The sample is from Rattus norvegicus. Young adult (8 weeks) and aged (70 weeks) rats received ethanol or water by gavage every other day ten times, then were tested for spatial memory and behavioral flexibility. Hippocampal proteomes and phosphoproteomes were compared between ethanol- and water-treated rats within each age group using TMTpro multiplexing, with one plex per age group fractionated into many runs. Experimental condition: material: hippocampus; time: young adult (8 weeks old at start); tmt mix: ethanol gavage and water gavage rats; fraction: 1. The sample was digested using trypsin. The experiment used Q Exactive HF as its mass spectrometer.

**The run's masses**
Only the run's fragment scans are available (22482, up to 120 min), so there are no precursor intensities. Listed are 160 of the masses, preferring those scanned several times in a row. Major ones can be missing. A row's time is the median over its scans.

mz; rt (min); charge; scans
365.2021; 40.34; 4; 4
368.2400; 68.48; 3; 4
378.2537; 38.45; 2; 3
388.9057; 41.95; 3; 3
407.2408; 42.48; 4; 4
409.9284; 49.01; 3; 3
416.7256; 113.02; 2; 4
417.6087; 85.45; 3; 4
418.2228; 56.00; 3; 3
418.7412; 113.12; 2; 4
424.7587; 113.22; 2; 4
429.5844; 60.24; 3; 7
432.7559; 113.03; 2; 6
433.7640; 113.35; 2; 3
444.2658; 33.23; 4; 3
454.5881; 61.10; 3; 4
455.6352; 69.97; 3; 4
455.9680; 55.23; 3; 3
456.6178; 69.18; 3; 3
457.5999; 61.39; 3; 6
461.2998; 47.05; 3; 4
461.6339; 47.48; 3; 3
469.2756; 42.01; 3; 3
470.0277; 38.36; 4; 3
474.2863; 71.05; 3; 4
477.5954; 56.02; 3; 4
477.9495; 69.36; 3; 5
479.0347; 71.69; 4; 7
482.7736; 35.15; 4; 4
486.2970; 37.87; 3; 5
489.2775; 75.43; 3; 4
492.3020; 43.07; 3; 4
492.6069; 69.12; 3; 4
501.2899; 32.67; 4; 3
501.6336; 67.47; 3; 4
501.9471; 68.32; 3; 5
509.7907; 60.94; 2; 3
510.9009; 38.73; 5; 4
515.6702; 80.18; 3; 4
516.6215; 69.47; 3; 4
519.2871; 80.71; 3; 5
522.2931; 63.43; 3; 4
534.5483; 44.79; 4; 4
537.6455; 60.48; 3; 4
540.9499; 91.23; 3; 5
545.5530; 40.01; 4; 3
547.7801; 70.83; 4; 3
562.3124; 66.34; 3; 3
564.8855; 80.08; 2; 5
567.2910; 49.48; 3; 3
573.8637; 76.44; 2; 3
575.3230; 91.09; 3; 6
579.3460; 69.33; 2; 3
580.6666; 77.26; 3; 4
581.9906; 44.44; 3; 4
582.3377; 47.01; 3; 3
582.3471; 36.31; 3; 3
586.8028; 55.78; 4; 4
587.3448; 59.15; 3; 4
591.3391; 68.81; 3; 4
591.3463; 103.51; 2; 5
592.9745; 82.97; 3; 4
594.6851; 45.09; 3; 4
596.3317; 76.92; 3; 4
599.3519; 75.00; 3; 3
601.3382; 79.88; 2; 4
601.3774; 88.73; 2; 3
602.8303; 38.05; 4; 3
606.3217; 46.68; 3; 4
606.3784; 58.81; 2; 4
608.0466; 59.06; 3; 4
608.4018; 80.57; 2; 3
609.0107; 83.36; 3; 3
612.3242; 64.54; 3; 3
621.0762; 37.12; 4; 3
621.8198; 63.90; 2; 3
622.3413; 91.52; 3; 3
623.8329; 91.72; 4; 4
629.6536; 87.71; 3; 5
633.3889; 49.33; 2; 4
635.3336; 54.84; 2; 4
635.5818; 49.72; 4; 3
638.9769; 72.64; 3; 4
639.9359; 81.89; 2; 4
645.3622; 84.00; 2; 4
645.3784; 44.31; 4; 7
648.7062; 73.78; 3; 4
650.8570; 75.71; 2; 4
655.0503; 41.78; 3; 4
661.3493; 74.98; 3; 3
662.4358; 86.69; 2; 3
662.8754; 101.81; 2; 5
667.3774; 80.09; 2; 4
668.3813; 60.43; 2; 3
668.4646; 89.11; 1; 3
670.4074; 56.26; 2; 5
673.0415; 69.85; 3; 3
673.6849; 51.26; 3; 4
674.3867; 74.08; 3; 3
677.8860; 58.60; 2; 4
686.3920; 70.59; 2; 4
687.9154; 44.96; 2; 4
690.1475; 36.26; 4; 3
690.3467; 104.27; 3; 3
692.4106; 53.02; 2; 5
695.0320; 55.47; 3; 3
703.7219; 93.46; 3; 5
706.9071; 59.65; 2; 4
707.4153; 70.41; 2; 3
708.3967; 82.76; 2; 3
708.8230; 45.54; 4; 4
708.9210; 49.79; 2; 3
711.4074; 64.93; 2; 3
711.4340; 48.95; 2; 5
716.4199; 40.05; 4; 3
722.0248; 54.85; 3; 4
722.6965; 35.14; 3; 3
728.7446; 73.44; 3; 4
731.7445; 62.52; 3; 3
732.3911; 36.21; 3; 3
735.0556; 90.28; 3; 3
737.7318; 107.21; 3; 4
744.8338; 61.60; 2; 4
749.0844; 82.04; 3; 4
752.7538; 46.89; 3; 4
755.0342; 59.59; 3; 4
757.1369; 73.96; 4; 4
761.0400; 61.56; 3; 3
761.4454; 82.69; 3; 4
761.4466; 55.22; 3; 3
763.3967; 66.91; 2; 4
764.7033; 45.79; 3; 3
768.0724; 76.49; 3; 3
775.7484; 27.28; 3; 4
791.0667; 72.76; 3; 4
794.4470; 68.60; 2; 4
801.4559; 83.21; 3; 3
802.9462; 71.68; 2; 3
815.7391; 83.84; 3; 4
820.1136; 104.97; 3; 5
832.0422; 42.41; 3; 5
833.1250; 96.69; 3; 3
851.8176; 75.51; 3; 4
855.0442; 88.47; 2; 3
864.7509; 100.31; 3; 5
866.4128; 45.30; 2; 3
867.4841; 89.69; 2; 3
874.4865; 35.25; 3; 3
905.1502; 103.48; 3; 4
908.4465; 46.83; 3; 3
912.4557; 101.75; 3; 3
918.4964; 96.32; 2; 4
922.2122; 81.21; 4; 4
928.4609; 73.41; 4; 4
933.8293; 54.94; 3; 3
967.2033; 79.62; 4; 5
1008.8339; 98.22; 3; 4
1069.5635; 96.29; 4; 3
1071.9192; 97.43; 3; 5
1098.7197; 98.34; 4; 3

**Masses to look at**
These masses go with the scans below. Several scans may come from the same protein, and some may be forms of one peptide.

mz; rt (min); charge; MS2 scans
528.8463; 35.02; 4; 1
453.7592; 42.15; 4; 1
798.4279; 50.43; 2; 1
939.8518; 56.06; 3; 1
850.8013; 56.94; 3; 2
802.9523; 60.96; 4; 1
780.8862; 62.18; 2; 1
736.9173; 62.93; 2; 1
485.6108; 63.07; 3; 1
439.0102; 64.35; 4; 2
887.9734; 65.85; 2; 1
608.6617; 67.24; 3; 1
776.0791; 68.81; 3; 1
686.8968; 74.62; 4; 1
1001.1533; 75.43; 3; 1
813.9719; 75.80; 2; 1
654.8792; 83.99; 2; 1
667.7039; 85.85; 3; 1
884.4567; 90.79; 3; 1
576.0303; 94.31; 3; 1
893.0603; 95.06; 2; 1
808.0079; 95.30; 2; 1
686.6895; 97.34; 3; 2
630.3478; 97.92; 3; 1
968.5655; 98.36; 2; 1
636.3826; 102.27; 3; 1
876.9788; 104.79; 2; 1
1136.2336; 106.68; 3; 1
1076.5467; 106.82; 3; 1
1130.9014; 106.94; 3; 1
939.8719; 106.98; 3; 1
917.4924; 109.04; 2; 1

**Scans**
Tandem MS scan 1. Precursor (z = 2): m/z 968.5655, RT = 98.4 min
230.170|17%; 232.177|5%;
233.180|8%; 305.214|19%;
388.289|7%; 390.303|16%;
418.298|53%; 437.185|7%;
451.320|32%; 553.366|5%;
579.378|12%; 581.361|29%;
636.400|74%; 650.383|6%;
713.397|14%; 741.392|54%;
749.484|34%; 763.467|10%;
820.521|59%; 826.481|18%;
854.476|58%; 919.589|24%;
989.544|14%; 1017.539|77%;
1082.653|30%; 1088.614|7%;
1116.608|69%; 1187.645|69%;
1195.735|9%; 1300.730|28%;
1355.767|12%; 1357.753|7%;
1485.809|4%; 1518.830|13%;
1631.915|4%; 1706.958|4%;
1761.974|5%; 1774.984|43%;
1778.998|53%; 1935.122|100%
Proposed peptide: [TMTpro]-LYC[Carbamidomethyl]IYVAIGQK[TMTpro] (99%)
Protein: ATP synthase F(1) complex subunit alpha, mitochondrial (Atp5f1a, P15999)
Peak labels: 305.214 (cleaved tag), 390.303 (a1), 418.298 (b1), 437.185 (internal-YC[Carbamidomethyl]I), 451.320 (y1), 553.366 (a2), 579.378 (y2), 581.361 (b2), 636.400 (y3), 713.397 (a3), 741.392 (b3), 749.484 (y4), 820.521 (y5), 826.481 (a4), 854.476 (b4), 919.589 (y6), 989.544 (a5), 1017.539 (b5), 1082.653 (y7), 1088.614 (a6), 1116.608 (b6), 1187.645 (b7), 1195.735 (y8), 1300.730 (b8), 1355.767 (y9), 1357.753 (b9), 1485.809 (b10), 1518.830 (y10)

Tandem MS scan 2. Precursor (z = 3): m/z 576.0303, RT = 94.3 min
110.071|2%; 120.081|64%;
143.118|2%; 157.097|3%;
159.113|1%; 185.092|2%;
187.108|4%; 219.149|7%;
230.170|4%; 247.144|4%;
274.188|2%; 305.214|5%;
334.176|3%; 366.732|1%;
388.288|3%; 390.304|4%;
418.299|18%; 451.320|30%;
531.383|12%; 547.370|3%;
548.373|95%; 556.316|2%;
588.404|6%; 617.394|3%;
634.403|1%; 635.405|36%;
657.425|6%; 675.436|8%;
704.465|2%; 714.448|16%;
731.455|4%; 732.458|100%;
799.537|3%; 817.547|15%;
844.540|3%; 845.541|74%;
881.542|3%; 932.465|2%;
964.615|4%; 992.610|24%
Proposed peptide: [TMTpro]-IIGSGIFVSPK[TMTpro] (99%)
Protein: Large neutral amino acids transporter small subunit 2 (Slc7a8, Q9WVR6)
Peak labels: 120.081 (Imm-F), 157.097 (internal-SP-CO), 159.113 (internal-VS-CO), 185.092 (internal-SP), 187.108 (internal-VS), 219.149 (internal-FV-CO), 247.144 (internal-FV), 305.214 (cleaved tag), 334.176 (internal-FVS), 390.304 (a1), 418.299 (b1), 451.320 (y1), 531.383 (b2), 548.373 (y2), 588.404 (b3), 617.394 (y3-H2O), 635.405 (y3), 657.425 (b4-H2O), 675.436 (b4), 704.465 (a5), 714.448 (b5-H2O), 732.458 (b5), 817.547 (a6), 845.541 (b6), 881.542 (y5), 964.615 (a7), 992.610 (b7)

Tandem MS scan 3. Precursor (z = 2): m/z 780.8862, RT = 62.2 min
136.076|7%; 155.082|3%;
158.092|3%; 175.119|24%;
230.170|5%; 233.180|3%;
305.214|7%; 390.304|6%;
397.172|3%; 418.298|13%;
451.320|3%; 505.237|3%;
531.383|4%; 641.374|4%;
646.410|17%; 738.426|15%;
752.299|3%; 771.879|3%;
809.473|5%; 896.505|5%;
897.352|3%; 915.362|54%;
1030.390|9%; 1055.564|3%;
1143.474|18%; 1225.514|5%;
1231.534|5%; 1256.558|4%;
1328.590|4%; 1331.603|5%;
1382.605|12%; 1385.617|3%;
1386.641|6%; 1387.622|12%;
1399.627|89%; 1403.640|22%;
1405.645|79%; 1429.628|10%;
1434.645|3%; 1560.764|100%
Proposed peptide: [TMTpro]-ILDYSC[Carbamidomethyl]SQDR (99%)
Protein: ubiquitinyl hydrolase 1 (Usp9x, A0A0G2K2C7)
Peak labels: 136.076 (Imm-Y), 158.092 (y1-NH3), 175.119 (y1), 305.214 (cleaved tag), 390.304 (a1), 418.298 (b1), 505.237 (y4), 531.383 (b2), 646.410 (b3), 752.299 (y6), 771.879 (precursor-H2O++), 809.473 (b4), 896.505 (b5), 897.352 (y7-H2O), 915.362 (y7), 1030.390 (y8), 1143.474 (y9), 1386.641 (b9), 1560.764 (precursor)

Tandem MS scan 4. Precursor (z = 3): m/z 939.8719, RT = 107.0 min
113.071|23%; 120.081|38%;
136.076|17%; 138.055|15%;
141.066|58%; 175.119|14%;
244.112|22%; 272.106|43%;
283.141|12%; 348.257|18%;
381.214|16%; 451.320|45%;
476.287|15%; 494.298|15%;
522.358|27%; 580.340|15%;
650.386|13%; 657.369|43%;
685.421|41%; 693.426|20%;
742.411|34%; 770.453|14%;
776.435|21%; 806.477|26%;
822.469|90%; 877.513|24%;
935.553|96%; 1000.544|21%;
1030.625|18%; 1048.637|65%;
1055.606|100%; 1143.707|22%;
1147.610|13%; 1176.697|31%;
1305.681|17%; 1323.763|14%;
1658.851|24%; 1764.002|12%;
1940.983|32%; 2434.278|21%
Proposed peptide: no peptide assigned

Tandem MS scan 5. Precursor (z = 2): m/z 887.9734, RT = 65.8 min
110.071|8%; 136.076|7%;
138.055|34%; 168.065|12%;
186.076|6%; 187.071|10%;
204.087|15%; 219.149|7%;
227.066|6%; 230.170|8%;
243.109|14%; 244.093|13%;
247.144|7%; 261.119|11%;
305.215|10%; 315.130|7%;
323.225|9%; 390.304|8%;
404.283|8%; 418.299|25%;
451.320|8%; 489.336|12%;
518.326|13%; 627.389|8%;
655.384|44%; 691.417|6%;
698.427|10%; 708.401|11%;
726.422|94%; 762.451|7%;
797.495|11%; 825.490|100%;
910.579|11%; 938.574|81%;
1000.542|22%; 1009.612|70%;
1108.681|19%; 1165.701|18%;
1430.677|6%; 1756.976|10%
Proposed peptide: none found

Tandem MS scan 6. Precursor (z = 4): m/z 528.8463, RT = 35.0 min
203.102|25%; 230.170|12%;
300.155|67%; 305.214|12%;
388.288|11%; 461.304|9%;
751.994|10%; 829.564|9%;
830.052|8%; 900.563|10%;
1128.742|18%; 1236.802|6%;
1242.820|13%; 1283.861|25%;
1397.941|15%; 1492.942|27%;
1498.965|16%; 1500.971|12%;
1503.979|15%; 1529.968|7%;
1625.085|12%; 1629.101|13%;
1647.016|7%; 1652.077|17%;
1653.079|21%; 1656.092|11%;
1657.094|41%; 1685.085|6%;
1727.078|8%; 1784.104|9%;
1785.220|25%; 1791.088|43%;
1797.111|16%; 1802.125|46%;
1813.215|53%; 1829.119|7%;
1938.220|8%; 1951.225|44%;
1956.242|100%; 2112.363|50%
Proposed peptide: [TMTpro]-K[TMTpro]K[TMTpro]NPK[TMTpro]PPS (90%)
Protein: Valosin containing protein lysine methyltransferase (Vcpkmt, A0A8I5ZQ50)
Peak labels: 203.102 (y2), 300.155 (y3), 305.214 (cleaved tag), 1283.861 (b3), 1785.220 (a5), 1813.215 (b5), 2112.363 (precursor)

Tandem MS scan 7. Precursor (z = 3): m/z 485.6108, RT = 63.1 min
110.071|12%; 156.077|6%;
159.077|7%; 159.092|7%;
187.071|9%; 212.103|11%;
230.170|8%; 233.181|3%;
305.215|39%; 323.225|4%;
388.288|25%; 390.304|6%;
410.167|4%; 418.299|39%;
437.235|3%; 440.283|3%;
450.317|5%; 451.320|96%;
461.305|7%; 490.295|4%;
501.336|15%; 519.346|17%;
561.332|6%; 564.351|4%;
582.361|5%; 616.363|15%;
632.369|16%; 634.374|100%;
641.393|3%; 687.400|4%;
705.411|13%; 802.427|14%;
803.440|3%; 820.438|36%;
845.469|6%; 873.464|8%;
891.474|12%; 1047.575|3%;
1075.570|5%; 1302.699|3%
Proposed peptide: no reliable match

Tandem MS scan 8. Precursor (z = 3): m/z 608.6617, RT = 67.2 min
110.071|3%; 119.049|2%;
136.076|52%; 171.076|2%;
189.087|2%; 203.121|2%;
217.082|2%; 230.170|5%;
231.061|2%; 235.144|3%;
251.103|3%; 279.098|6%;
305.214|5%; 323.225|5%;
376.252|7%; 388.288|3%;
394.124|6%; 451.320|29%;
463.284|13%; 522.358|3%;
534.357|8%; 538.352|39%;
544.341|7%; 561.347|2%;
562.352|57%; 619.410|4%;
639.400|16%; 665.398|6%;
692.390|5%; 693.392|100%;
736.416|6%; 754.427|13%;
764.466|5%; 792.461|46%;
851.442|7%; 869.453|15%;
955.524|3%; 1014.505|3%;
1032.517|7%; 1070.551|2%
Proposed peptide: [TMTpro]-ASVMVYDDTSK[TMTpro] (99%)
Protein: Ena/VASP-like protein (Evl, O08719)
Peak labels: 136.076 (Imm-Y), 171.076 (internal-TS-H2O), 189.087 (internal-TS), 217.082 (internal-DT), 231.061 (internal-DD), 251.103 (internal-YD-CO), 279.098 (internal-YD), 305.214 (cleaved tag), 376.252 (b1), 394.124 (internal-YDD), 451.320 (y1), 463.284 (b2), 534.357 (a3), 538.352 (y2), 544.341 (b3-H2O), 562.352 (b3), 639.400 (y3), 665.398 (a4), 693.392 (b4), 736.416 (y4-H2O), 754.427 (y4), 764.466 (a5), 792.461 (b5), 851.442 (y5-H2O), 869.453 (y5), 955.524 (b6), 1014.505 (y6-H2O), 1032.517 (y6), 1070.551 (b7)

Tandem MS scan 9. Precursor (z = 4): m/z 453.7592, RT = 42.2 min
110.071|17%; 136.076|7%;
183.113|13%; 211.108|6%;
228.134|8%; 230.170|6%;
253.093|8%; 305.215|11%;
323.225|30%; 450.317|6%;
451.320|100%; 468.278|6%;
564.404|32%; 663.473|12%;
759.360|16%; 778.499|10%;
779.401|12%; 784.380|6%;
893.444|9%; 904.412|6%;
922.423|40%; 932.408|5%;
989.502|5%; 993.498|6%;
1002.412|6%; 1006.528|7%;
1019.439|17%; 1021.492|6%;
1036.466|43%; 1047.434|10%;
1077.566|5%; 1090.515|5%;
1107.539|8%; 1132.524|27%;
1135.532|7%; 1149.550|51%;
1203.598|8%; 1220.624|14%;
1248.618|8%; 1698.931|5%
Proposed peptide: [TMTpro]-LNYSDHDVIK[TMTpro] (90%)
Protein: AP-2 complex subunit mu (Ap2m1, P84092)
Peak labels: 110.071 (Imm-H), 136.076 (Imm-Y), 253.093 (internal-DH), 305.215 (cleaved tag), 451.320 (y1), 564.404 (y2), 663.473 (y3), 778.499 (y4), 1132.524 (b7-NH3), 1149.550 (b7), 1220.624 (a8), 1248.618 (b8)

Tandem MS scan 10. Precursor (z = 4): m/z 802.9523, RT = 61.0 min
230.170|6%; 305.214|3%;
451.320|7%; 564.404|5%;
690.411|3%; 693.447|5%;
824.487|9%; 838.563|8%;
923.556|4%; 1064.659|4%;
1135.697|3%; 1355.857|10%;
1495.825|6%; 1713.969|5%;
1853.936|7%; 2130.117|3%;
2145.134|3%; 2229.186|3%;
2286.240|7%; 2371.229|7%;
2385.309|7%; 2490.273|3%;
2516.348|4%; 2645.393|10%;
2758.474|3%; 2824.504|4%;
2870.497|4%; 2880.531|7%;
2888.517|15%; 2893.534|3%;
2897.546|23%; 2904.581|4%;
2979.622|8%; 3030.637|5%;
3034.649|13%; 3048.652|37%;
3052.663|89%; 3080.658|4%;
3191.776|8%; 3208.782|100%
Proposed peptide: [TMTpro]-TK[TMTpro]PEASGTDNEDK[TMTpro]VMEIK[TMTpro] (99%)
Protein: Guanylate cyclase soluble subunit alpha-2 (Gucy1a2, Q9WVI4)
Peak labels: 305.214 (cleaved tag), 451.320 (y1), 564.404 (y2), 693.447 (y3), 824.487 (y4), 838.563 (b2), 923.556 (y5), 1064.659 (b4), 1135.697 (b5), 1355.857 (y6), 1495.825 (b9), 1713.969 (y9), 1853.936 (b12), 2145.134 (y14), 2286.240 (b13), 2371.229 (y16), 2385.309 (b14), 2516.348 (b15), 2645.393 (b16), 2758.474 (b17), 3208.782 (precursor)

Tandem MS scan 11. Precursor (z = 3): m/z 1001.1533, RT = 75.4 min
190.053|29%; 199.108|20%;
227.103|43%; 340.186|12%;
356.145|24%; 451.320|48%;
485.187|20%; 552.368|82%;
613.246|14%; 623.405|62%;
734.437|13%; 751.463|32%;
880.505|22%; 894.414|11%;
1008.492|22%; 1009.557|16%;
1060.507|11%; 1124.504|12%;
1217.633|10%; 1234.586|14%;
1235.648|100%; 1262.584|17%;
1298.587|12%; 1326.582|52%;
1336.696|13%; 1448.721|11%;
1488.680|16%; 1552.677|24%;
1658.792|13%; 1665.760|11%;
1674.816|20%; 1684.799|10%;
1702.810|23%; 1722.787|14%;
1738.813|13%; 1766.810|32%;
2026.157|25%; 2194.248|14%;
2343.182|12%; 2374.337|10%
Proposed peptide: [Acetyl]-M[Oxidation]EPATAPRPDMAPELTPEEEQATK[TMTpro] (99%)
Protein: Tyrosine-protein phosphatase non-receptor type 9 (Ptpn9, Q641Z2)
Peak labels: 190.053 (b1), 199.108 (internal-TP), 227.103 (internal-EP), 340.186 (internal-PEL), 356.145 (internal-PEE), 451.320 (y1), 485.187 (internal-PEEE), 552.368 (y2), 613.246 (internal-PEEEQ), 623.405 (y3), 734.437 (y4-NH3), 751.463 (y4), 880.505 (y5), 894.414 (b8-H2O), 1009.557 (y6), 1060.507 (b10-CH4SO), 1124.504 (b10), 1217.633 (y8-H2O), 1235.648 (y8), 1262.584 (b12-CH4SO), 1298.587 (a12), 1326.582 (b12), 1336.696 (y9), 1488.680 (b14-CH4SO), 1552.677 (b14), 1665.760 (b15), 1702.810 (b16-CH4SO), 1738.813 (a16), 1766.810 (b16), 2343.182 (y18)

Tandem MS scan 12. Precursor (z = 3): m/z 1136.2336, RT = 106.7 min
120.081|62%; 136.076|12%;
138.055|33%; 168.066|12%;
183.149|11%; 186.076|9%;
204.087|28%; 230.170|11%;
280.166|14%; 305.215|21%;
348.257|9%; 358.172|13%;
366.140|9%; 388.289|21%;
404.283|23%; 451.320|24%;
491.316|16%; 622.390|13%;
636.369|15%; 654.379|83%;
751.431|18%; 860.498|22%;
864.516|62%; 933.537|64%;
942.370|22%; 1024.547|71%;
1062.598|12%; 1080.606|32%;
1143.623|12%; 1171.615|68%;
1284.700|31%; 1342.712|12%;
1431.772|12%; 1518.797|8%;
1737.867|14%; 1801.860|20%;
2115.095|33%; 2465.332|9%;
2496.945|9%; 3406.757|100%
Proposed peptide: [TMTpro]-VSYPLC[Carbamidomethyl]FIFSSPLGC[Carbamidomethyl]K[TMTpro]PEQQMM[Oxidation]Y (50%); alternatively [TMTpro]-VSYPLC[Carbamidomethyl]FIFSSPLGC[Carbamidomethyl]K[TMTpro]PEQQM[Oxidation]MY (50%)
The doubt is over which residue is modified.
Protein: Glia maturation factor beta (Gmfb, Q63228)
Peak labels (best match): 120.081 (Imm-F), 136.076 (Imm-Y), 305.215 (cleaved tag), 404.283 (b1), 491.316 (b2), 636.369 (b3-H2O), 654.379 (b3), 751.431 (b4), 860.498 (internal-PLGC[Carbamidomethyl]K[TMTpro]), 864.516 (b5), 942.370 (y7), 1024.547 (b6), 1143.623 (a7), 1171.615 (b7), 1284.700 (b8), 1431.772 (b9), 1518.797 (b10), 1737.867 (y12-CH4SO), 1801.860 (y12), 2465.332 (b16)

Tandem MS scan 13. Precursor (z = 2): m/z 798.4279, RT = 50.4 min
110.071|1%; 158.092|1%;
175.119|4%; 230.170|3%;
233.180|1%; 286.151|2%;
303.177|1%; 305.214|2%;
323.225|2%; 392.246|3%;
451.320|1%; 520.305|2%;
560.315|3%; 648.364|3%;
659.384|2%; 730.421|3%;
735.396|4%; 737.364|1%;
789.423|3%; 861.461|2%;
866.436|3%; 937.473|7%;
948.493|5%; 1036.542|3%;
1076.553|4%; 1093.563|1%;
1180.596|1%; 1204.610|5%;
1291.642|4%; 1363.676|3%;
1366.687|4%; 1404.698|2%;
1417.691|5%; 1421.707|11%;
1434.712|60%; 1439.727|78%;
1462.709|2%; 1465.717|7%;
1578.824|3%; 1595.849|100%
Proposed peptide: [TMTpro]-SQQSMAVGSLGAR (99%)
Protein: Tyrosine-protein phosphatase non-receptor type 9 (Ptpn9, Q641Z2)
Peak labels: 158.092 (y1-NH3), 175.119 (y1), 286.151 (y3-NH3), 303.177 (y3), 305.214 (cleaved tag), 392.246 (b1), 520.305 (b2), 560.315 (y6), 648.364 (b3), 659.384 (y7), 730.421 (y8), 735.396 (b4), 789.423 (precursor-H2O++), 861.461 (y9), 866.436 (b5), 937.473 (b6), 948.493 (y10), 1036.542 (b7), 1076.553 (y11), 1093.563 (b8), 1180.596 (b9), 1204.610 (y12), 1595.849 (precursor)

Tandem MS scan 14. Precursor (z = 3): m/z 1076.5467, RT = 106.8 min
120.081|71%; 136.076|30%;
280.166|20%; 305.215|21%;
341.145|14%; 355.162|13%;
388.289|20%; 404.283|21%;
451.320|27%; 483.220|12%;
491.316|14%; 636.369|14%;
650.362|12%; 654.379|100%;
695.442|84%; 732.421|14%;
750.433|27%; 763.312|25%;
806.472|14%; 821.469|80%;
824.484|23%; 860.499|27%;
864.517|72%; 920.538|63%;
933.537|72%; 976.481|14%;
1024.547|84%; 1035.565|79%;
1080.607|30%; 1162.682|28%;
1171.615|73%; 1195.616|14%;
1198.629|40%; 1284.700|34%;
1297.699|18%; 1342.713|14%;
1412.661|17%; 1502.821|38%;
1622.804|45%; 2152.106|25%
Proposed peptide: [TMTpro]-VSYPLC[Carbamidomethyl]FIFSSPLGC[Carbamidomethyl]K[TMTpro]PEQQMM (99%)
Protein: Glia maturation factor beta (Gmfb, Q63228)
Peak labels: 120.081 (Imm-F), 136.076 (Imm-Y), 305.215 (cleaved tag), 355.162 (internal-PEQ), 404.283 (b1), 483.220 (internal-PEQQ), 491.316 (b2), 636.369 (b3-H2O), 650.362 (internal-GC[Carbamidomethyl]K[TMTpro]), 654.379 (b3), 763.312 (y6), 860.499 (internal-PLGC[Carbamidomethyl]K[TMTpro]), 864.517 (b5), 1024.547 (b6), 1171.615 (b7), 1195.616 (y7), 1284.700 (b8), 1412.661 (y9), 1622.804 (y11)

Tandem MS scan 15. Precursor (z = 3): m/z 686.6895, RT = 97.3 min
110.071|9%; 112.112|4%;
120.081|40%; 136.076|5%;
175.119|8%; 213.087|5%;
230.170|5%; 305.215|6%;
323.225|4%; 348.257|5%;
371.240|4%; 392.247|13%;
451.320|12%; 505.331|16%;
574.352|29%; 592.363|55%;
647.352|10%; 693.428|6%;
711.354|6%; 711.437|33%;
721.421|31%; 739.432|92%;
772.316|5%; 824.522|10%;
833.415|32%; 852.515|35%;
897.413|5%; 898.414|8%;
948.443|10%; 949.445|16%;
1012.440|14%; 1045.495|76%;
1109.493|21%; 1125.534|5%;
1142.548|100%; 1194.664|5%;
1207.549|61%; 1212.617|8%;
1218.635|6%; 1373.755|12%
Proposed peptide: [TMTpro]-SISFIPPDGEFELM[Oxidation]R (99%)
Protein: AP-2 complex subunit mu (Ap2m1, P84092)
Peak labels: 120.081 (Imm-F), 175.119 (y1), 213.087 (internal-PD), 305.215 (cleaved tag), 371.240 (y3-CH4SO), 392.247 (b1), 505.331 (b2), 574.352 (b3-H2O), 592.363 (b3), 647.352 (y5-CH4SO), 711.354 (y5), 711.437 (a4), 721.421 (b4-H2O), 739.432 (b4), 824.522 (a5), 833.415 (y7-CH4SO), 852.515 (b5), 897.413 (y7), 948.443 (y8-CH4SO), 1012.440 (y8), 1045.495 (y9-CH4SO), 1109.493 (y9), 1142.548 (y10-CH4SO)

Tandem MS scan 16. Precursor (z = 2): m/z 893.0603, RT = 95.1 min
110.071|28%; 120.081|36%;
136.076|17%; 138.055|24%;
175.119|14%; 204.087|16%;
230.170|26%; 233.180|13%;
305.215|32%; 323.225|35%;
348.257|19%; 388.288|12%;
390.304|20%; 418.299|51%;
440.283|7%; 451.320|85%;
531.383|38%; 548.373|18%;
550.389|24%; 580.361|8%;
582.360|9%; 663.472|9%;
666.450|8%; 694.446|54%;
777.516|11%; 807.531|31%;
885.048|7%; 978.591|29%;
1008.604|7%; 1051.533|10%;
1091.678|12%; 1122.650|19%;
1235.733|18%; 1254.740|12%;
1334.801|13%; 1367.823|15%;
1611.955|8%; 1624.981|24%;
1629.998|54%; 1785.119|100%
Proposed peptide: [TMTpro]-ILYISNNLVK[TMTpro] (99%)
Protein: Dynein axonemal light chain 1 (Dnal1, A0A096MJZ0)
Peak labels: 136.076 (Imm-Y), 305.215 (cleaved tag), 390.304 (a1), 418.299 (b1), 451.320 (y1), 531.383 (b2), 550.389 (y2), 663.472 (y3), 666.450 (a3), 694.446 (b3), 777.516 (y4), 807.531 (b4), 978.591 (y6), 1008.604 (b6), 1091.678 (y7), 1122.650 (b7), 1235.733 (b8), 1254.740 (y8), 1334.801 (b9), 1367.823 (y9), 1785.119 (precursor)

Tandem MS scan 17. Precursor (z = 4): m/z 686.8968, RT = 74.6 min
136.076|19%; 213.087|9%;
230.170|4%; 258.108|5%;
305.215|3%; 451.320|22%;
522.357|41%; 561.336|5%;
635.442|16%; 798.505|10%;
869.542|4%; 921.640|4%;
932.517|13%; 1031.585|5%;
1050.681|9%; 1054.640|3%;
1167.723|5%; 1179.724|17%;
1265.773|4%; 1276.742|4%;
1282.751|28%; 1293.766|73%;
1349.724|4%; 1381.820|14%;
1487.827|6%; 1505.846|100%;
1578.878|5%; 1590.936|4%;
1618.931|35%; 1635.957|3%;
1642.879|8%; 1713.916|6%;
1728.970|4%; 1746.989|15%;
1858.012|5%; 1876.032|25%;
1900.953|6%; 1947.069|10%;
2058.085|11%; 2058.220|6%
Proposed peptide: [TMTpro]-K[TMTpro]LAEENPDLQEAYIAK[TMTpro] (99%)
Protein: Ganglioside-induced differentiation-associated protein 1 (Gdap1, D4A5X7)
Peak labels: 136.076 (Imm-Y), 213.087 (internal-PD), 258.108 (internal-QE), 305.215 (cleaved tag), 451.320 (y1), 522.357 (y2), 635.442 (y3), 798.505 (y4), 869.542 (y5), 921.640 (b3), 1050.681 (b4), 1179.724 (b5), 1265.773 (a6), 1276.742 (b6-NH3), 1293.766 (b6), 1487.827 (b8-H2O), 1505.846 (b8), 1590.936 (a9), 1618.931 (b9), 1728.970 (b10-H2O), 1746.989 (b10), 1858.012 (b11-H2O), 1876.032 (b11), 1947.069 (b12)

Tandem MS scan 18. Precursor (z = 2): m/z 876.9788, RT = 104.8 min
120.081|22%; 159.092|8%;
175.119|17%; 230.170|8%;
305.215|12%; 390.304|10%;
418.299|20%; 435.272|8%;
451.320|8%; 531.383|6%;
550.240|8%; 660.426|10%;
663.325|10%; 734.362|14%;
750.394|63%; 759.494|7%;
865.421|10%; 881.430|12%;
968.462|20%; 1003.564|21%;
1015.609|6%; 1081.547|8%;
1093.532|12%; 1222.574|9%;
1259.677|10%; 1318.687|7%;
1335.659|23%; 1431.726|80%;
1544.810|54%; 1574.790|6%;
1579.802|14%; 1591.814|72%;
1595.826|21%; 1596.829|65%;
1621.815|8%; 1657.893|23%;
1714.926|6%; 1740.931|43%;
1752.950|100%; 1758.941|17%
Proposed peptide: [TMTpro]-IIEVEDWEIFR (99%)
Protein: Excitatory amino acid transporter 3 (Slc1a1, P51907)
Peak labels: 120.081 (Imm-F), 159.092 (Imm-W), 175.119 (y1), 305.215 (cleaved tag), 390.304 (a1), 418.299 (b1), 435.272 (y3), 531.383 (b2), 660.426 (b3), 750.394 (y5), 759.494 (b4), 865.421 (y6), 1003.564 (b6), 1093.532 (y8), 1222.574 (y9), 1318.687 (b8), 1335.659 (y10), 1752.950 (precursor)

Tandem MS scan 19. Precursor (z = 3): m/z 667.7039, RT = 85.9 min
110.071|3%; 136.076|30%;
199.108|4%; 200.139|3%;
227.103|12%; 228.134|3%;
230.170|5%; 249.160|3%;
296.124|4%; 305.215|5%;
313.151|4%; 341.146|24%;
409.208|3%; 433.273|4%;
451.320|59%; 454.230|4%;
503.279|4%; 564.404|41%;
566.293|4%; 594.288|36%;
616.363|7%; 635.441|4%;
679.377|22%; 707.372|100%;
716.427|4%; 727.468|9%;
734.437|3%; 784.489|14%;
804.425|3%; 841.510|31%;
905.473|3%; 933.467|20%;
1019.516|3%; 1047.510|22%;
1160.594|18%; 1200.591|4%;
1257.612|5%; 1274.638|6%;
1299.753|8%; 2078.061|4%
Proposed peptide: [TMTpro]-EC[Carbamidomethyl]LPENLGGYIK[TMTpro] (99%)
Protein: Tyrosine-protein phosphatase non-receptor type 9 (Ptpn9, Q641Z2)
Peak labels: 136.076 (Imm-Y), 199.108 (internal-PE-CO), 200.139 (internal-NL-CO), 227.103 (internal-PE), 228.134 (internal-NL), 305.215 (cleaved tag), 341.146 (internal-PEN), 451.320 (y1), 454.230 (internal-LPEN), 564.404 (y2), 566.293 (a2), 594.288 (b2), 679.377 (a3), 707.372 (b3), 727.468 (y3), 784.489 (y4), 804.425 (b4), 841.510 (y5), 905.473 (a5), 933.467 (b5), 1019.516 (a6), 1047.510 (b6), 1160.594 (b7), 1200.591 (b8-NH3), 1257.612 (b9-NH3), 1274.638 (b9)

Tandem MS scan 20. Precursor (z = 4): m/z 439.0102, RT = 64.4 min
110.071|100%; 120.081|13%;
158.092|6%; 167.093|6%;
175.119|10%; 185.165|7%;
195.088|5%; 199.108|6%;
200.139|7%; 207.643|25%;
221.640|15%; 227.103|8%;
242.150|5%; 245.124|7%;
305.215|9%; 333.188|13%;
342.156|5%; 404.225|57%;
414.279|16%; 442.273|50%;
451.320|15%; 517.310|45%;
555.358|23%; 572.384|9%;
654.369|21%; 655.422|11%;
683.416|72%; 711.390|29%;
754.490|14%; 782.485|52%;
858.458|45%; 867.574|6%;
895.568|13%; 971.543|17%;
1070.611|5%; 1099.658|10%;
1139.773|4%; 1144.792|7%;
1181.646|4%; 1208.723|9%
Proposed peptide: [TMTpro]-HLQVIFGHLAASR (99%)
Protein: ubiquitinyl hydrolase 1 (Usp9x, A0A0G2K2C7)
Peak labels: 110.071 (Imm-H), 120.081 (Imm-F), 158.092 (y1-NH3), 167.093 (internal-GH-CO), 175.119 (y1), 195.088 (internal-GH), 221.640 (b1++), 242.150 (internal-LQ), 245.124 (y2-NH3), 305.215 (cleaved tag), 333.188 (y3), 342.156 (internal-FGH), 404.225 (y4), 414.279 (a1), 442.273 (b1), 517.310 (y5), 555.358 (b2), 654.369 (y6), 655.422 (a3), 683.416 (b3), 711.390 (y7), 754.490 (a4), 782.485 (b4), 858.458 (y8), 867.574 (a5), 895.568 (b5), 971.543 (y9), 1070.611 (y10), 1099.658 (b7), 1181.646 (y11-NH3)

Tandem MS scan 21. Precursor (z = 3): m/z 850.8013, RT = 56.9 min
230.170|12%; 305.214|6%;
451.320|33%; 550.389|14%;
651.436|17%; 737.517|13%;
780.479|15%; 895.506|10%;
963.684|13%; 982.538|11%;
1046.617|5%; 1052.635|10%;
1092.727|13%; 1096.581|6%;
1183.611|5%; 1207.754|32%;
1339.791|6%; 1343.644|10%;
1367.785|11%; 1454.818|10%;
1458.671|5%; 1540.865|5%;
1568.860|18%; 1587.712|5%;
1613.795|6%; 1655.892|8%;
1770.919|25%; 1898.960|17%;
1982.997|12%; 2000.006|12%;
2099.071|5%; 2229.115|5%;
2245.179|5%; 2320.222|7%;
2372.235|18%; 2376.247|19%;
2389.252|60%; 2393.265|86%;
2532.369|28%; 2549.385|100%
Proposed peptide: [TMTpro]-K[TMTpro]IIEDC[Carbamidomethyl]SNSDETVK[TMTpro] (99%)
Protein: ubiquitinyl hydrolase 1 (Usp9x, A0A0G2K2C7)
Peak labels: 305.214 (cleaved tag), 451.320 (y1), 550.389 (y2), 651.436 (y3), 737.517 (b1), 780.479 (y4), 895.506 (y5), 963.684 (b3), 982.538 (y6), 1092.727 (b4), 1096.581 (y7), 1183.611 (y8), 1207.754 (b5), 1339.791 (a6), 1343.644 (y9), 1367.785 (b6), 1454.818 (b7), 1458.671 (y10), 1540.865 (a8), 1568.860 (b8), 1587.712 (y11), 1655.892 (b9), 1770.919 (b10), 1982.997 (b12-H2O)

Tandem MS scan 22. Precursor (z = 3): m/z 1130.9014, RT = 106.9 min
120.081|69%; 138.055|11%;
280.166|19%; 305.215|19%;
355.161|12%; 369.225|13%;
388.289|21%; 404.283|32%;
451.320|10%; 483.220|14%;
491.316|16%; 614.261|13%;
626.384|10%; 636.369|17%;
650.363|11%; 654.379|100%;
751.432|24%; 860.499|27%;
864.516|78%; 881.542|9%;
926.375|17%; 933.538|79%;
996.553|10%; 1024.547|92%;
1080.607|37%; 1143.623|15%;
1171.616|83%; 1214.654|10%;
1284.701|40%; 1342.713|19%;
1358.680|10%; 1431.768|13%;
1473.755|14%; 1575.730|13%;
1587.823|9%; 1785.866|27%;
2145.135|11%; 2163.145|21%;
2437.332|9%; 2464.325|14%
Compared with scan 14, the neutral mass is about 163.06 Da heavier. Recurring here: that scan's b1, b2, b3, b5, b6, b7 and b8. Shifted by that mass: scan 14's y6 to 926.375 (y7 here), y7 to 1358.680 (y8 here), y9 to 1575.730 (y10 here), y11 to 1785.866 (y12 here).
Proposed peptide: [TMTpro]-VSYPLC[Carbamidomethyl]FIFSSPLGC[Carbamidomethyl]K[TMTpro]PEQQMMY (99%)
Protein: Glia maturation factor beta (Gmfb, Q63228)
Peak labels: 120.081 (Imm-F), 305.215 (cleaved tag), 355.161 (internal-PEQ), 404.283 (b1), 483.220 (internal-PEQQ), 491.316 (b2), 614.261 (internal-PEQQM), 626.384 (a3), 636.369 (b3-H2O), 650.363 (internal-GC[Carbamidomethyl]K[TMTpro]), 654.379 (b3), 751.432 (b4), 860.499 (internal-PLGC[Carbamidomethyl]K[TMTpro]), 864.516 (b5), 926.375 (y7), 996.553 (a6), 1024.547 (b6), 1143.623 (a7), 1171.616 (b7), 1284.701 (b8), 1358.680 (y8), 1431.768 (b9), 1575.730 (y10), 1587.823 (b11-H2O), 1785.866 (y12)

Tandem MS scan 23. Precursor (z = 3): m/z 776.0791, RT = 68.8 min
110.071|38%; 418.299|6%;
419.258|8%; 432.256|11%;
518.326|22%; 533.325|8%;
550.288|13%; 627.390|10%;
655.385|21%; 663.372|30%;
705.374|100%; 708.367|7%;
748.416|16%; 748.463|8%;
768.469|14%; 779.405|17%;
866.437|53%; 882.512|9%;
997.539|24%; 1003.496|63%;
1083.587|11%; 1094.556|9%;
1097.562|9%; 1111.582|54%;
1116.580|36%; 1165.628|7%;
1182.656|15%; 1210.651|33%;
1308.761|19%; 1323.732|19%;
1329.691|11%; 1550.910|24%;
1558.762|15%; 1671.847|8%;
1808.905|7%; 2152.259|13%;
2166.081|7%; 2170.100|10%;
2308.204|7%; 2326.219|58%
Proposed peptide: [TMTpro]-NVHINDNVLHSAFEVGTR (99%)
Protein: GDP-L-fucose synthase (Gfus, G3V762)
Peak labels: 110.071 (Imm-H), 419.258 (b1), 432.256 (y4), 518.326 (b2), 627.390 (a3), 655.385 (b3), 708.367 (y6), 768.469 (b4), 779.405 (y7), 866.437 (y8), 882.512 (b5), 997.539 (b6), 1003.496 (y9), 1083.587 (a7), 1094.556 (b7-NH3), 1111.582 (b7), 1116.580 (y10), 1182.656 (a8), 1210.651 (b8), 1323.732 (b9), 1329.691 (y12), 1558.762 (y14), 1671.847 (y15), 1808.905 (y16), 2326.219 (precursor)

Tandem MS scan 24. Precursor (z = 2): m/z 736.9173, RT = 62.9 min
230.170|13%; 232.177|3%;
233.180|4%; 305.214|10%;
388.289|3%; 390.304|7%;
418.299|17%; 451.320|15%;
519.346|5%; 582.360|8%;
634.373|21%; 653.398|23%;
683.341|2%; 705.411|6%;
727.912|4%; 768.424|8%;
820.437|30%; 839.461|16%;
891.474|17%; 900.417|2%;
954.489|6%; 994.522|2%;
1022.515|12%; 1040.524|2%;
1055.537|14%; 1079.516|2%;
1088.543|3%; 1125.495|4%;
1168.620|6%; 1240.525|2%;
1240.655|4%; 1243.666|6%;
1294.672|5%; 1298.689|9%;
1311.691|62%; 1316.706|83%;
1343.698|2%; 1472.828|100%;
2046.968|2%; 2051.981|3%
Proposed peptide: [TMTpro]-LTDADAMK[TMTpro] (99%)
Protein: ATP synthase F(1) complex subunit alpha, mitochondrial (Atp5f1a, P15999)
Peak labels: 305.214 (cleaved tag), 390.304 (a1), 418.299 (b1), 451.320 (y1), 519.346 (b2), 582.360 (y2), 634.373 (b3), 653.398 (y3), 705.411 (b4), 727.912 (precursor-H2O++), 768.424 (y4), 820.437 (b5), 839.461 (y5), 891.474 (b6), 954.489 (y6), 994.522 (a7), 1022.515 (b7), 1055.537 (y7), 1472.828 (precursor)

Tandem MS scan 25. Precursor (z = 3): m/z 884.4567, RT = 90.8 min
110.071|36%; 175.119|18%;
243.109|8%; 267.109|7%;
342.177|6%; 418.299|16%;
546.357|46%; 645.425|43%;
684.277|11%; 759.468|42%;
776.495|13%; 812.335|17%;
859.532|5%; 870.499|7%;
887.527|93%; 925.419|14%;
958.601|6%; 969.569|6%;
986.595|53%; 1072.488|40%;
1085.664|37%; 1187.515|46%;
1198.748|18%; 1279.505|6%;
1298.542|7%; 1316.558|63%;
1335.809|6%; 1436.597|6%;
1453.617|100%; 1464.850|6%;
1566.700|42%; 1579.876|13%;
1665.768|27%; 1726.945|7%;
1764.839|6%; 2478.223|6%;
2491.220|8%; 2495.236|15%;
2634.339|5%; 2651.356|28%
Proposed peptide: [TMTpro]-LQVNQVVIHEDFIQSC[Carbamidomethyl]FDR (99%)
Protein: ubiquitinyl hydrolase 1 (Usp9x, A0A0G2K2C7)
Peak labels: 110.071 (Imm-H), 175.119 (y1), 243.109 (internal-NQ), 267.109 (internal-HE), 342.177 (internal-QVN), 418.299 (b1), 546.357 (b2), 645.425 (b3), 684.277 (y5), 759.468 (b4), 812.335 (y6), 859.532 (a5), 870.499 (b5-NH3), 887.527 (b5), 925.419 (y7), 958.601 (a6), 969.569 (b6-NH3), 986.595 (b6), 1072.488 (y8), 1085.664 (b7), 1187.515 (y9), 1198.748 (b8), 1298.542 (y10-H2O), 1316.558 (y10), 1335.809 (b9), 1436.597 (y11-NH3), 1453.617 (y11), 1464.850 (b10), 1566.700 (y12), 1579.876 (b11), 1665.768 (y13), 1726.945 (b12), 1764.839 (y14), 2651.356 (precursor)

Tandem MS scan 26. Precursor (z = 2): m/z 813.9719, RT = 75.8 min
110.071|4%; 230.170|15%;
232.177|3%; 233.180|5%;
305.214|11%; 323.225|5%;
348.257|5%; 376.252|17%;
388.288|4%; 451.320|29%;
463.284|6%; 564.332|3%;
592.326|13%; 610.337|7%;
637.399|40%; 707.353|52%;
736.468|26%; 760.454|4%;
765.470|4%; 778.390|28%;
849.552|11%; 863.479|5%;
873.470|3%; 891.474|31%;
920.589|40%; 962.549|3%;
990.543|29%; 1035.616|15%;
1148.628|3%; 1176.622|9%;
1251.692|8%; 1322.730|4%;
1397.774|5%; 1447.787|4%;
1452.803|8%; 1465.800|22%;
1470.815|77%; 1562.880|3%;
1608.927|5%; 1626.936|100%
Proposed peptide: [TMTpro]-ASEN[Deamidated]AIVWK[TMTpro] (99%)
Protein: AP-2 complex subunit mu (Ap2m1, P84092)
Peak labels: 305.214 (cleaved tag), 348.257 (a1), 376.252 (b1), 451.320 (y1), 463.284 (b2), 564.332 (a3), 592.326 (b3), 637.399 (y2), 707.353 (b4), 736.468 (y3), 778.390 (b5), 849.552 (y4), 863.479 (a6), 873.470 (b6-H2O), 891.474 (b6), 920.589 (y5), 962.549 (a7), 990.543 (b7), 1035.616 (y6), 1148.628 (a8), 1176.622 (b8), 1251.692 (y8), 1626.936 (precursor)

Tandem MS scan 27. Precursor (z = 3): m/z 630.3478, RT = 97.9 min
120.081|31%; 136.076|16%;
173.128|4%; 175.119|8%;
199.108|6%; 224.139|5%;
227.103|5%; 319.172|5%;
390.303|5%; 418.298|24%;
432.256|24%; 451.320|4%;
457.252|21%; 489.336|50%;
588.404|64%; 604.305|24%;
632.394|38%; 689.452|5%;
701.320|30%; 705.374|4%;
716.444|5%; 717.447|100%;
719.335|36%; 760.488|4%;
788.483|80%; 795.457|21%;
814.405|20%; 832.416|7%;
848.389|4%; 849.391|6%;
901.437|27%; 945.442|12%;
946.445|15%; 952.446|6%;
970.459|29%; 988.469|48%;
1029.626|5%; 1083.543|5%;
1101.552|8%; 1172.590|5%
Proposed peptide: [TMTpro]-LAVEALSS[Dehydrated]LDGDLSGR (70%); alternatively [TMTpro]-LAVEALSSLD[Dehydrated]GDLSGR (10%)
The doubt is over which residue is modified.
Protein: Creatine kinase B-type (Ckb, P07335)
Peak labels (best match): 175.119 (y1), 319.172 (y3), 390.303 (a1), 418.298 (b1), 432.256 (y4), 489.336 (b2), 588.404 (b3), 604.305 (y6), 689.452 (a4), 701.320 (y7-H2O), 717.447 (b4), 719.335 (y7), 760.488 (a5), 788.483 (b5), 814.405 (y8-H2O), 832.416 (y8), 901.437 (y9), 970.459 (y10-H2O), 988.469 (y10), 1083.543 (y11-H2O), 1101.552 (y11), 1172.590 (y12)

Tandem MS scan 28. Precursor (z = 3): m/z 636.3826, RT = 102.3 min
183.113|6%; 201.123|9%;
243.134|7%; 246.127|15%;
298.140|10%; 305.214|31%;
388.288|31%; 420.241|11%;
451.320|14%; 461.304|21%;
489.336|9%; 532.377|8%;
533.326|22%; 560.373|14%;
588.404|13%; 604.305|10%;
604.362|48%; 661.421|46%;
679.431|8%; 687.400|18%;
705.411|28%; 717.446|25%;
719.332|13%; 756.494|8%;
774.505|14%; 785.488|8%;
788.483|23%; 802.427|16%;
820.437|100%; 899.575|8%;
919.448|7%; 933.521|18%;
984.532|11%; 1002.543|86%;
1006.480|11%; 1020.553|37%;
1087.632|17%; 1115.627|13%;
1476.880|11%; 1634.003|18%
Proposed peptide: none found
Seems to contain ions of: [TMTpro]-LAVEALSSLDGDLSGR/3 at m/z 636.35, with 489.336 (b2), 588.404 (b3), 604.305 (y6), 717.446 (b4), 719.332 (y7), 788.483 (b5), 919.448 (y9), 1006.480 (y10)

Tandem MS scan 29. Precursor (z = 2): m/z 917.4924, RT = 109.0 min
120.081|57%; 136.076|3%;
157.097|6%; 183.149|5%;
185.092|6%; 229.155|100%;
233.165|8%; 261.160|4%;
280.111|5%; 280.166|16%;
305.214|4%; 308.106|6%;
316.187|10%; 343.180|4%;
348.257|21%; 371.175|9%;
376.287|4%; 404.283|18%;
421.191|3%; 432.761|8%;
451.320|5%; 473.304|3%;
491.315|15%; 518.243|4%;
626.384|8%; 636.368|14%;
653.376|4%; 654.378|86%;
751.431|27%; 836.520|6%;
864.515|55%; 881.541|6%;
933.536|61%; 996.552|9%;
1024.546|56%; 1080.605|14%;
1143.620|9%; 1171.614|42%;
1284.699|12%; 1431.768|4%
Against scan 14, the neutral mass is about 1393.65 Da lighter. The peaks in common include that scan's b1, b2, b3, b5, b6, b7 and b8. Shifted by that mass: that scan's y11 to 229.155 (y2 here).
Proposed peptide: [TMTpro]-VSYPLC[Carbamidomethyl]FIFSSPL (99%)
Protein: Glia maturation factor beta (Gmfb, Q63228)
Peak labels: 120.081 (Imm-F), 136.076 (Imm-Y), 157.097 (internal-SP-CO), 185.092 (internal-SP), 229.155 (y2), 233.165 (internal-FI-CO), 261.160 (internal-FI), 280.111 (internal-C[Carbamidomethyl]F-CO), 305.214 (cleaved tag), 308.106 (internal-C[Carbamidomethyl]F), 316.187 (y3), 371.175 (internal-PLC[Carbamidomethyl]), 376.287 (a1), 404.283 (b1), 421.191 (internal-LC[Carbamidomethyl]F), 473.304 (b2-H2O), 491.315 (b2), 518.243 (internal-PLC[Carbamidomethyl]F), 626.384 (a3), 636.368 (b3-H2O), 654.378 (b3), 751.431 (b4), 836.520 (a5), 864.515 (b5), 996.552 (a6), 1024.546 (b6), 1143.620 (a7), 1171.614 (b7), 1284.699 (b8), 1431.768 (b9)

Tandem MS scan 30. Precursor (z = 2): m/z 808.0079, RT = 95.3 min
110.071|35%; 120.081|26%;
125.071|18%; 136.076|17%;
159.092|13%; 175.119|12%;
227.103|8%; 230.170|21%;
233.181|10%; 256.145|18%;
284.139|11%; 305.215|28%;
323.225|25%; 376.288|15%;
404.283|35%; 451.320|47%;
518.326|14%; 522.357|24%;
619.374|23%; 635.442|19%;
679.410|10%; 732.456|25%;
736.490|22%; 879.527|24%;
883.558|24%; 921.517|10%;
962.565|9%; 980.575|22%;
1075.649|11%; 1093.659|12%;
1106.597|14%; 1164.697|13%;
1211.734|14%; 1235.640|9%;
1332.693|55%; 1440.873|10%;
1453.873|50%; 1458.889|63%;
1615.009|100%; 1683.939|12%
Proposed peptide: [TMTpro]-VNTLFTLAK[TMTpro] (99%)
Protein: Intraflagellar transport protein 122 homolog (Ift122, A0ABK0LHF1)
Peak labels: 120.081 (Imm-F), 305.215 (cleaved tag), 376.288 (a1), 404.283 (b1), 451.320 (y1), 518.326 (b2), 522.357 (y2), 619.374 (b3), 635.442 (y3), 732.456 (b4), 736.490 (y4), 879.527 (b5), 883.558 (y5), 962.565 (b6-H2O), 980.575 (b6), 1075.649 (b7-H2O), 1093.659 (b7), 1164.697 (b8), 1211.734 (y8), 1615.009 (precursor)

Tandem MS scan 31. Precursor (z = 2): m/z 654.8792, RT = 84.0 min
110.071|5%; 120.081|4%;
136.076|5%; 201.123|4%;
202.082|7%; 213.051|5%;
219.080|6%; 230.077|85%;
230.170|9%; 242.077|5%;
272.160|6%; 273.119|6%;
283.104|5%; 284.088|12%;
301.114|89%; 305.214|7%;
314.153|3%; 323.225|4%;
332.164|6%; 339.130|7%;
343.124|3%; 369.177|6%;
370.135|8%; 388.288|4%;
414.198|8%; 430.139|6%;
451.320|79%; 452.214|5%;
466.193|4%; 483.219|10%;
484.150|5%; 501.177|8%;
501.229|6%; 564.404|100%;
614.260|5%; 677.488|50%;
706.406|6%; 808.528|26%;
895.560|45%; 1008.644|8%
Proposed peptide: NDALSMIIK[TMTpro] (70%); alternatively NDAISMIIK[TMTpro] (30%)
The I/L forms fit the peaks equally well.
Protein: ubiquitinyl hydrolase 1 (Usp9x, A0A0G2K2C7)
Peak labels (best match): 201.123 (internal-LS), 202.082 (a2), 213.051 (b2-NH3), 219.080 (internal-SM), 230.077 (b2), 272.160 (internal-ALS), 273.119 (a3), 283.104 (b3-H2O), 284.088 (b3-NH3), 301.114 (b3), 305.214 (cleaved tag), 314.153 (internal-LSM-H2O), 332.164 (internal-LSM), 414.198 (b4), 451.320 (y1), 483.219 (b5-H2O), 501.229 (b5), 564.404 (y2), 614.260 (b6-H2O), 677.488 (y3), 808.528 (y4), 895.560 (y5), 1008.644 (y6)

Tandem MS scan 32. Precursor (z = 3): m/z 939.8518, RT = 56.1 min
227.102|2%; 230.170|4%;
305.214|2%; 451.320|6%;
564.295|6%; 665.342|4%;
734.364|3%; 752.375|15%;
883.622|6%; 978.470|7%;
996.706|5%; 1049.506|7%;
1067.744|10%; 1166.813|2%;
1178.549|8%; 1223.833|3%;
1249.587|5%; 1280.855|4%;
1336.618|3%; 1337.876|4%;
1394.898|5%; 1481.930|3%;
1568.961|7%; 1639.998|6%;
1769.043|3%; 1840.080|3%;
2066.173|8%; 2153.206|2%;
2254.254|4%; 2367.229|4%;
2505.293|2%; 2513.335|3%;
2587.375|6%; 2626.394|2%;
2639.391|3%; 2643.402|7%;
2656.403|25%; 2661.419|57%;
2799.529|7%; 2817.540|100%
Proposed peptide: [TMTpro]-GSDTSPEAEASSGGGGVALK[TMTpro]K[TMTpro] (99%)
Protein: Large neutral amino acids transporter small subunit 2 (Slc7a8, Q9WVR6)
Peak labels: 305.214 (cleaved tag), 451.320 (y1), 564.295 (b3), 665.342 (b4), 734.364 (b5-H2O), 752.375 (b5), 883.622 (y2), 978.470 (b7), 996.706 (y3), 1049.506 (b8), 1067.744 (y4), 1166.813 (y5), 1178.549 (b9), 1223.833 (y6), 1249.587 (b10), 1280.855 (y7), 1336.618 (b11), 1337.876 (y8), 1394.898 (y9), 1481.930 (y10), 1568.961 (y11), 1639.998 (y12), 1769.043 (y13), 1840.080 (y14), 2066.173 (y16), 2153.206 (y17), 2254.254 (y18), 2367.229 (b20), 2817.540 (precursor)

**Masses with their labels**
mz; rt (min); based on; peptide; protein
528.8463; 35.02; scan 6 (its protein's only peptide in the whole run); [TMTpro]-K[TMTpro]K[TMTpro]NPK[TMTpro]PPS; Vcpkmt (rests on one peptide)
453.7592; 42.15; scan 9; [TMTpro]-LNYSDHDVIK[TMTpro]; Ap2m1
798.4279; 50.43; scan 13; [TMTpro]-SQQSMAVGSLGAR; Ptpn9
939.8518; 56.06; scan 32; [TMTpro]-GSDTSPEAEASSGGGGVALK[TMTpro]K[TMTpro]; Slc7a8
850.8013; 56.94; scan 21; [TMTpro]-K[TMTpro]IIEDC[Carbamidomethyl]SNSDETVK[TMTpro]; Usp9x
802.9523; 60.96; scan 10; [TMTpro]-TK[TMTpro]PEASGTDNEDK[TMTpro]VMEIK[TMTpro]; Gucy1a2
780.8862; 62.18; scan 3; [TMTpro]-ILDYSC[Carbamidomethyl]SQDR; Usp9x
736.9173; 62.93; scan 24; [TMTpro]-LTDADAMK[TMTpro]; Atp5f1a
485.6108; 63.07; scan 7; not assigned; -
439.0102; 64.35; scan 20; [TMTpro]-HLQVIFGHLAASR; Usp9x
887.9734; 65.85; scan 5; not assigned; -
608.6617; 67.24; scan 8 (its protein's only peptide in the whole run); [TMTpro]-ASVMVYDDTSK[TMTpro]; Evl (rests on one peptide)
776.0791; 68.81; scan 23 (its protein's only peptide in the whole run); [TMTpro]-NVHINDNVLHSAFEVGTR; Gfus (rests on one peptide)
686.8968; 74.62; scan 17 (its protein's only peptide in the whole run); [TMTpro]-K[TMTpro]LAEENPDLQEAYIAK[TMTpro]; Gdap1 (rests on one peptide)
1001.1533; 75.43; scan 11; [Acetyl]-M[Oxidation]EPATAPRPDMAPELTPEEEQATK[TMTpro]; Ptpn9
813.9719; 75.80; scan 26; [TMTpro]-ASEN[Deamidated]AIVWK[TMTpro]; Ap2m1
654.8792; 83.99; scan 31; NDALSMIIK[TMTpro] (I or L uncertain); Usp9x
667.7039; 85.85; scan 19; [TMTpro]-EC[Carbamidomethyl]LPENLGGYIK[TMTpro]; Ptpn9
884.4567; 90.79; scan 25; [TMTpro]-LQVNQVVIHEDFIQSC[Carbamidomethyl]FDR; Usp9x
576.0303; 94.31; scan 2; [TMTpro]-IIGSGIFVSPK[TMTpro]; Slc7a8
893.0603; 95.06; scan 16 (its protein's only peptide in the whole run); [TMTpro]-ILYISNNLVK[TMTpro]; Dnal1 (rests on one peptide)
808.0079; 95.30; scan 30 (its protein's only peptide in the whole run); [TMTpro]-VNTLFTLAK[TMTpro]; Ift122 (rests on one peptide)
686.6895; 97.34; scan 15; [TMTpro]-SISFIPPDGEFELM[Oxidation]R; Ap2m1
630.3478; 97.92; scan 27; [TMTpro]-LAVEALSS[Dehydrated]LDGDLSGR (site uncertain); Ckb
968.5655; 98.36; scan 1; [TMTpro]-LYC[Carbamidomethyl]IYVAIGQK[TMTpro]; Atp5f1a
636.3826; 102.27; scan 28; not assigned; -
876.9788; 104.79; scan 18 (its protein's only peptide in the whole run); [TMTpro]-IIEVEDWEIFR; Slc1a1 (rests on one peptide)
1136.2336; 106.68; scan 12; [TMTpro]-VSYPLC[Carbamidomethyl]FIFSSPLGC[Carbamidomethyl]K[TMTpro]PEQQMM[Oxidation]Y (site uncertain); Gmfb
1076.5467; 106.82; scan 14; [TMTpro]-VSYPLC[Carbamidomethyl]FIFSSPLGC[Carbamidomethyl]K[TMTpro]PEQQMM; Gmfb
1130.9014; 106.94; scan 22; [TMTpro]-VSYPLC[Carbamidomethyl]FIFSSPLGC[Carbamidomethyl]K[TMTpro]PEQQMMY; Gmfb
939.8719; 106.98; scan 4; not assigned; -
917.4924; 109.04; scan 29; [TMTpro]-VSYPLC[Carbamidomethyl]FIFSSPL; Gmfb

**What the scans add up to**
- Scans 1 and 24: 2 peptides of ATP synthase F(1) complex subunit alpha, mitochondrial (Atp5f1a, P15999). These scans cover residues 242-252 and 263-270 of its 553 residues.
- Scans 2 and 32: 2 peptides of Large neutral amino acids transporter small subunit 2 (Slc7a8, Q9WVR6). These scans cover residues 19-39 and 54-64 of its 533 residues.
- Scans 3, 20, 21, 25 and 31: 5 peptides of ubiquitinyl hydrolase 1 (Usp9x, A0A0G2K2C7). These scans cover residues 304-312, 535-544, 809-827, 1651-1663 and 2293-2306 of its 2559 residues.
- Scans 9, 15 and 26: 3 peptides of AP-2 complex subunit mu (Ap2m1, P84092). These scans cover residues 262-276, 346-354 and 411-420 of its 435 residues.
- Scans 11, 13 and 19: 3 peptides of Tyrosine-protein phosphatase non-receptor type 9 (Ptpn9, Q641Z2). These scans cover residues 1-24, 229-240 and 489-501 of its 593 residues.
- Scans 12, 14, 22 and 29: 3 peptides of Glia maturation factor beta (Gmfb, Q63228). These scans cover residues 82-104 of its 142 residues.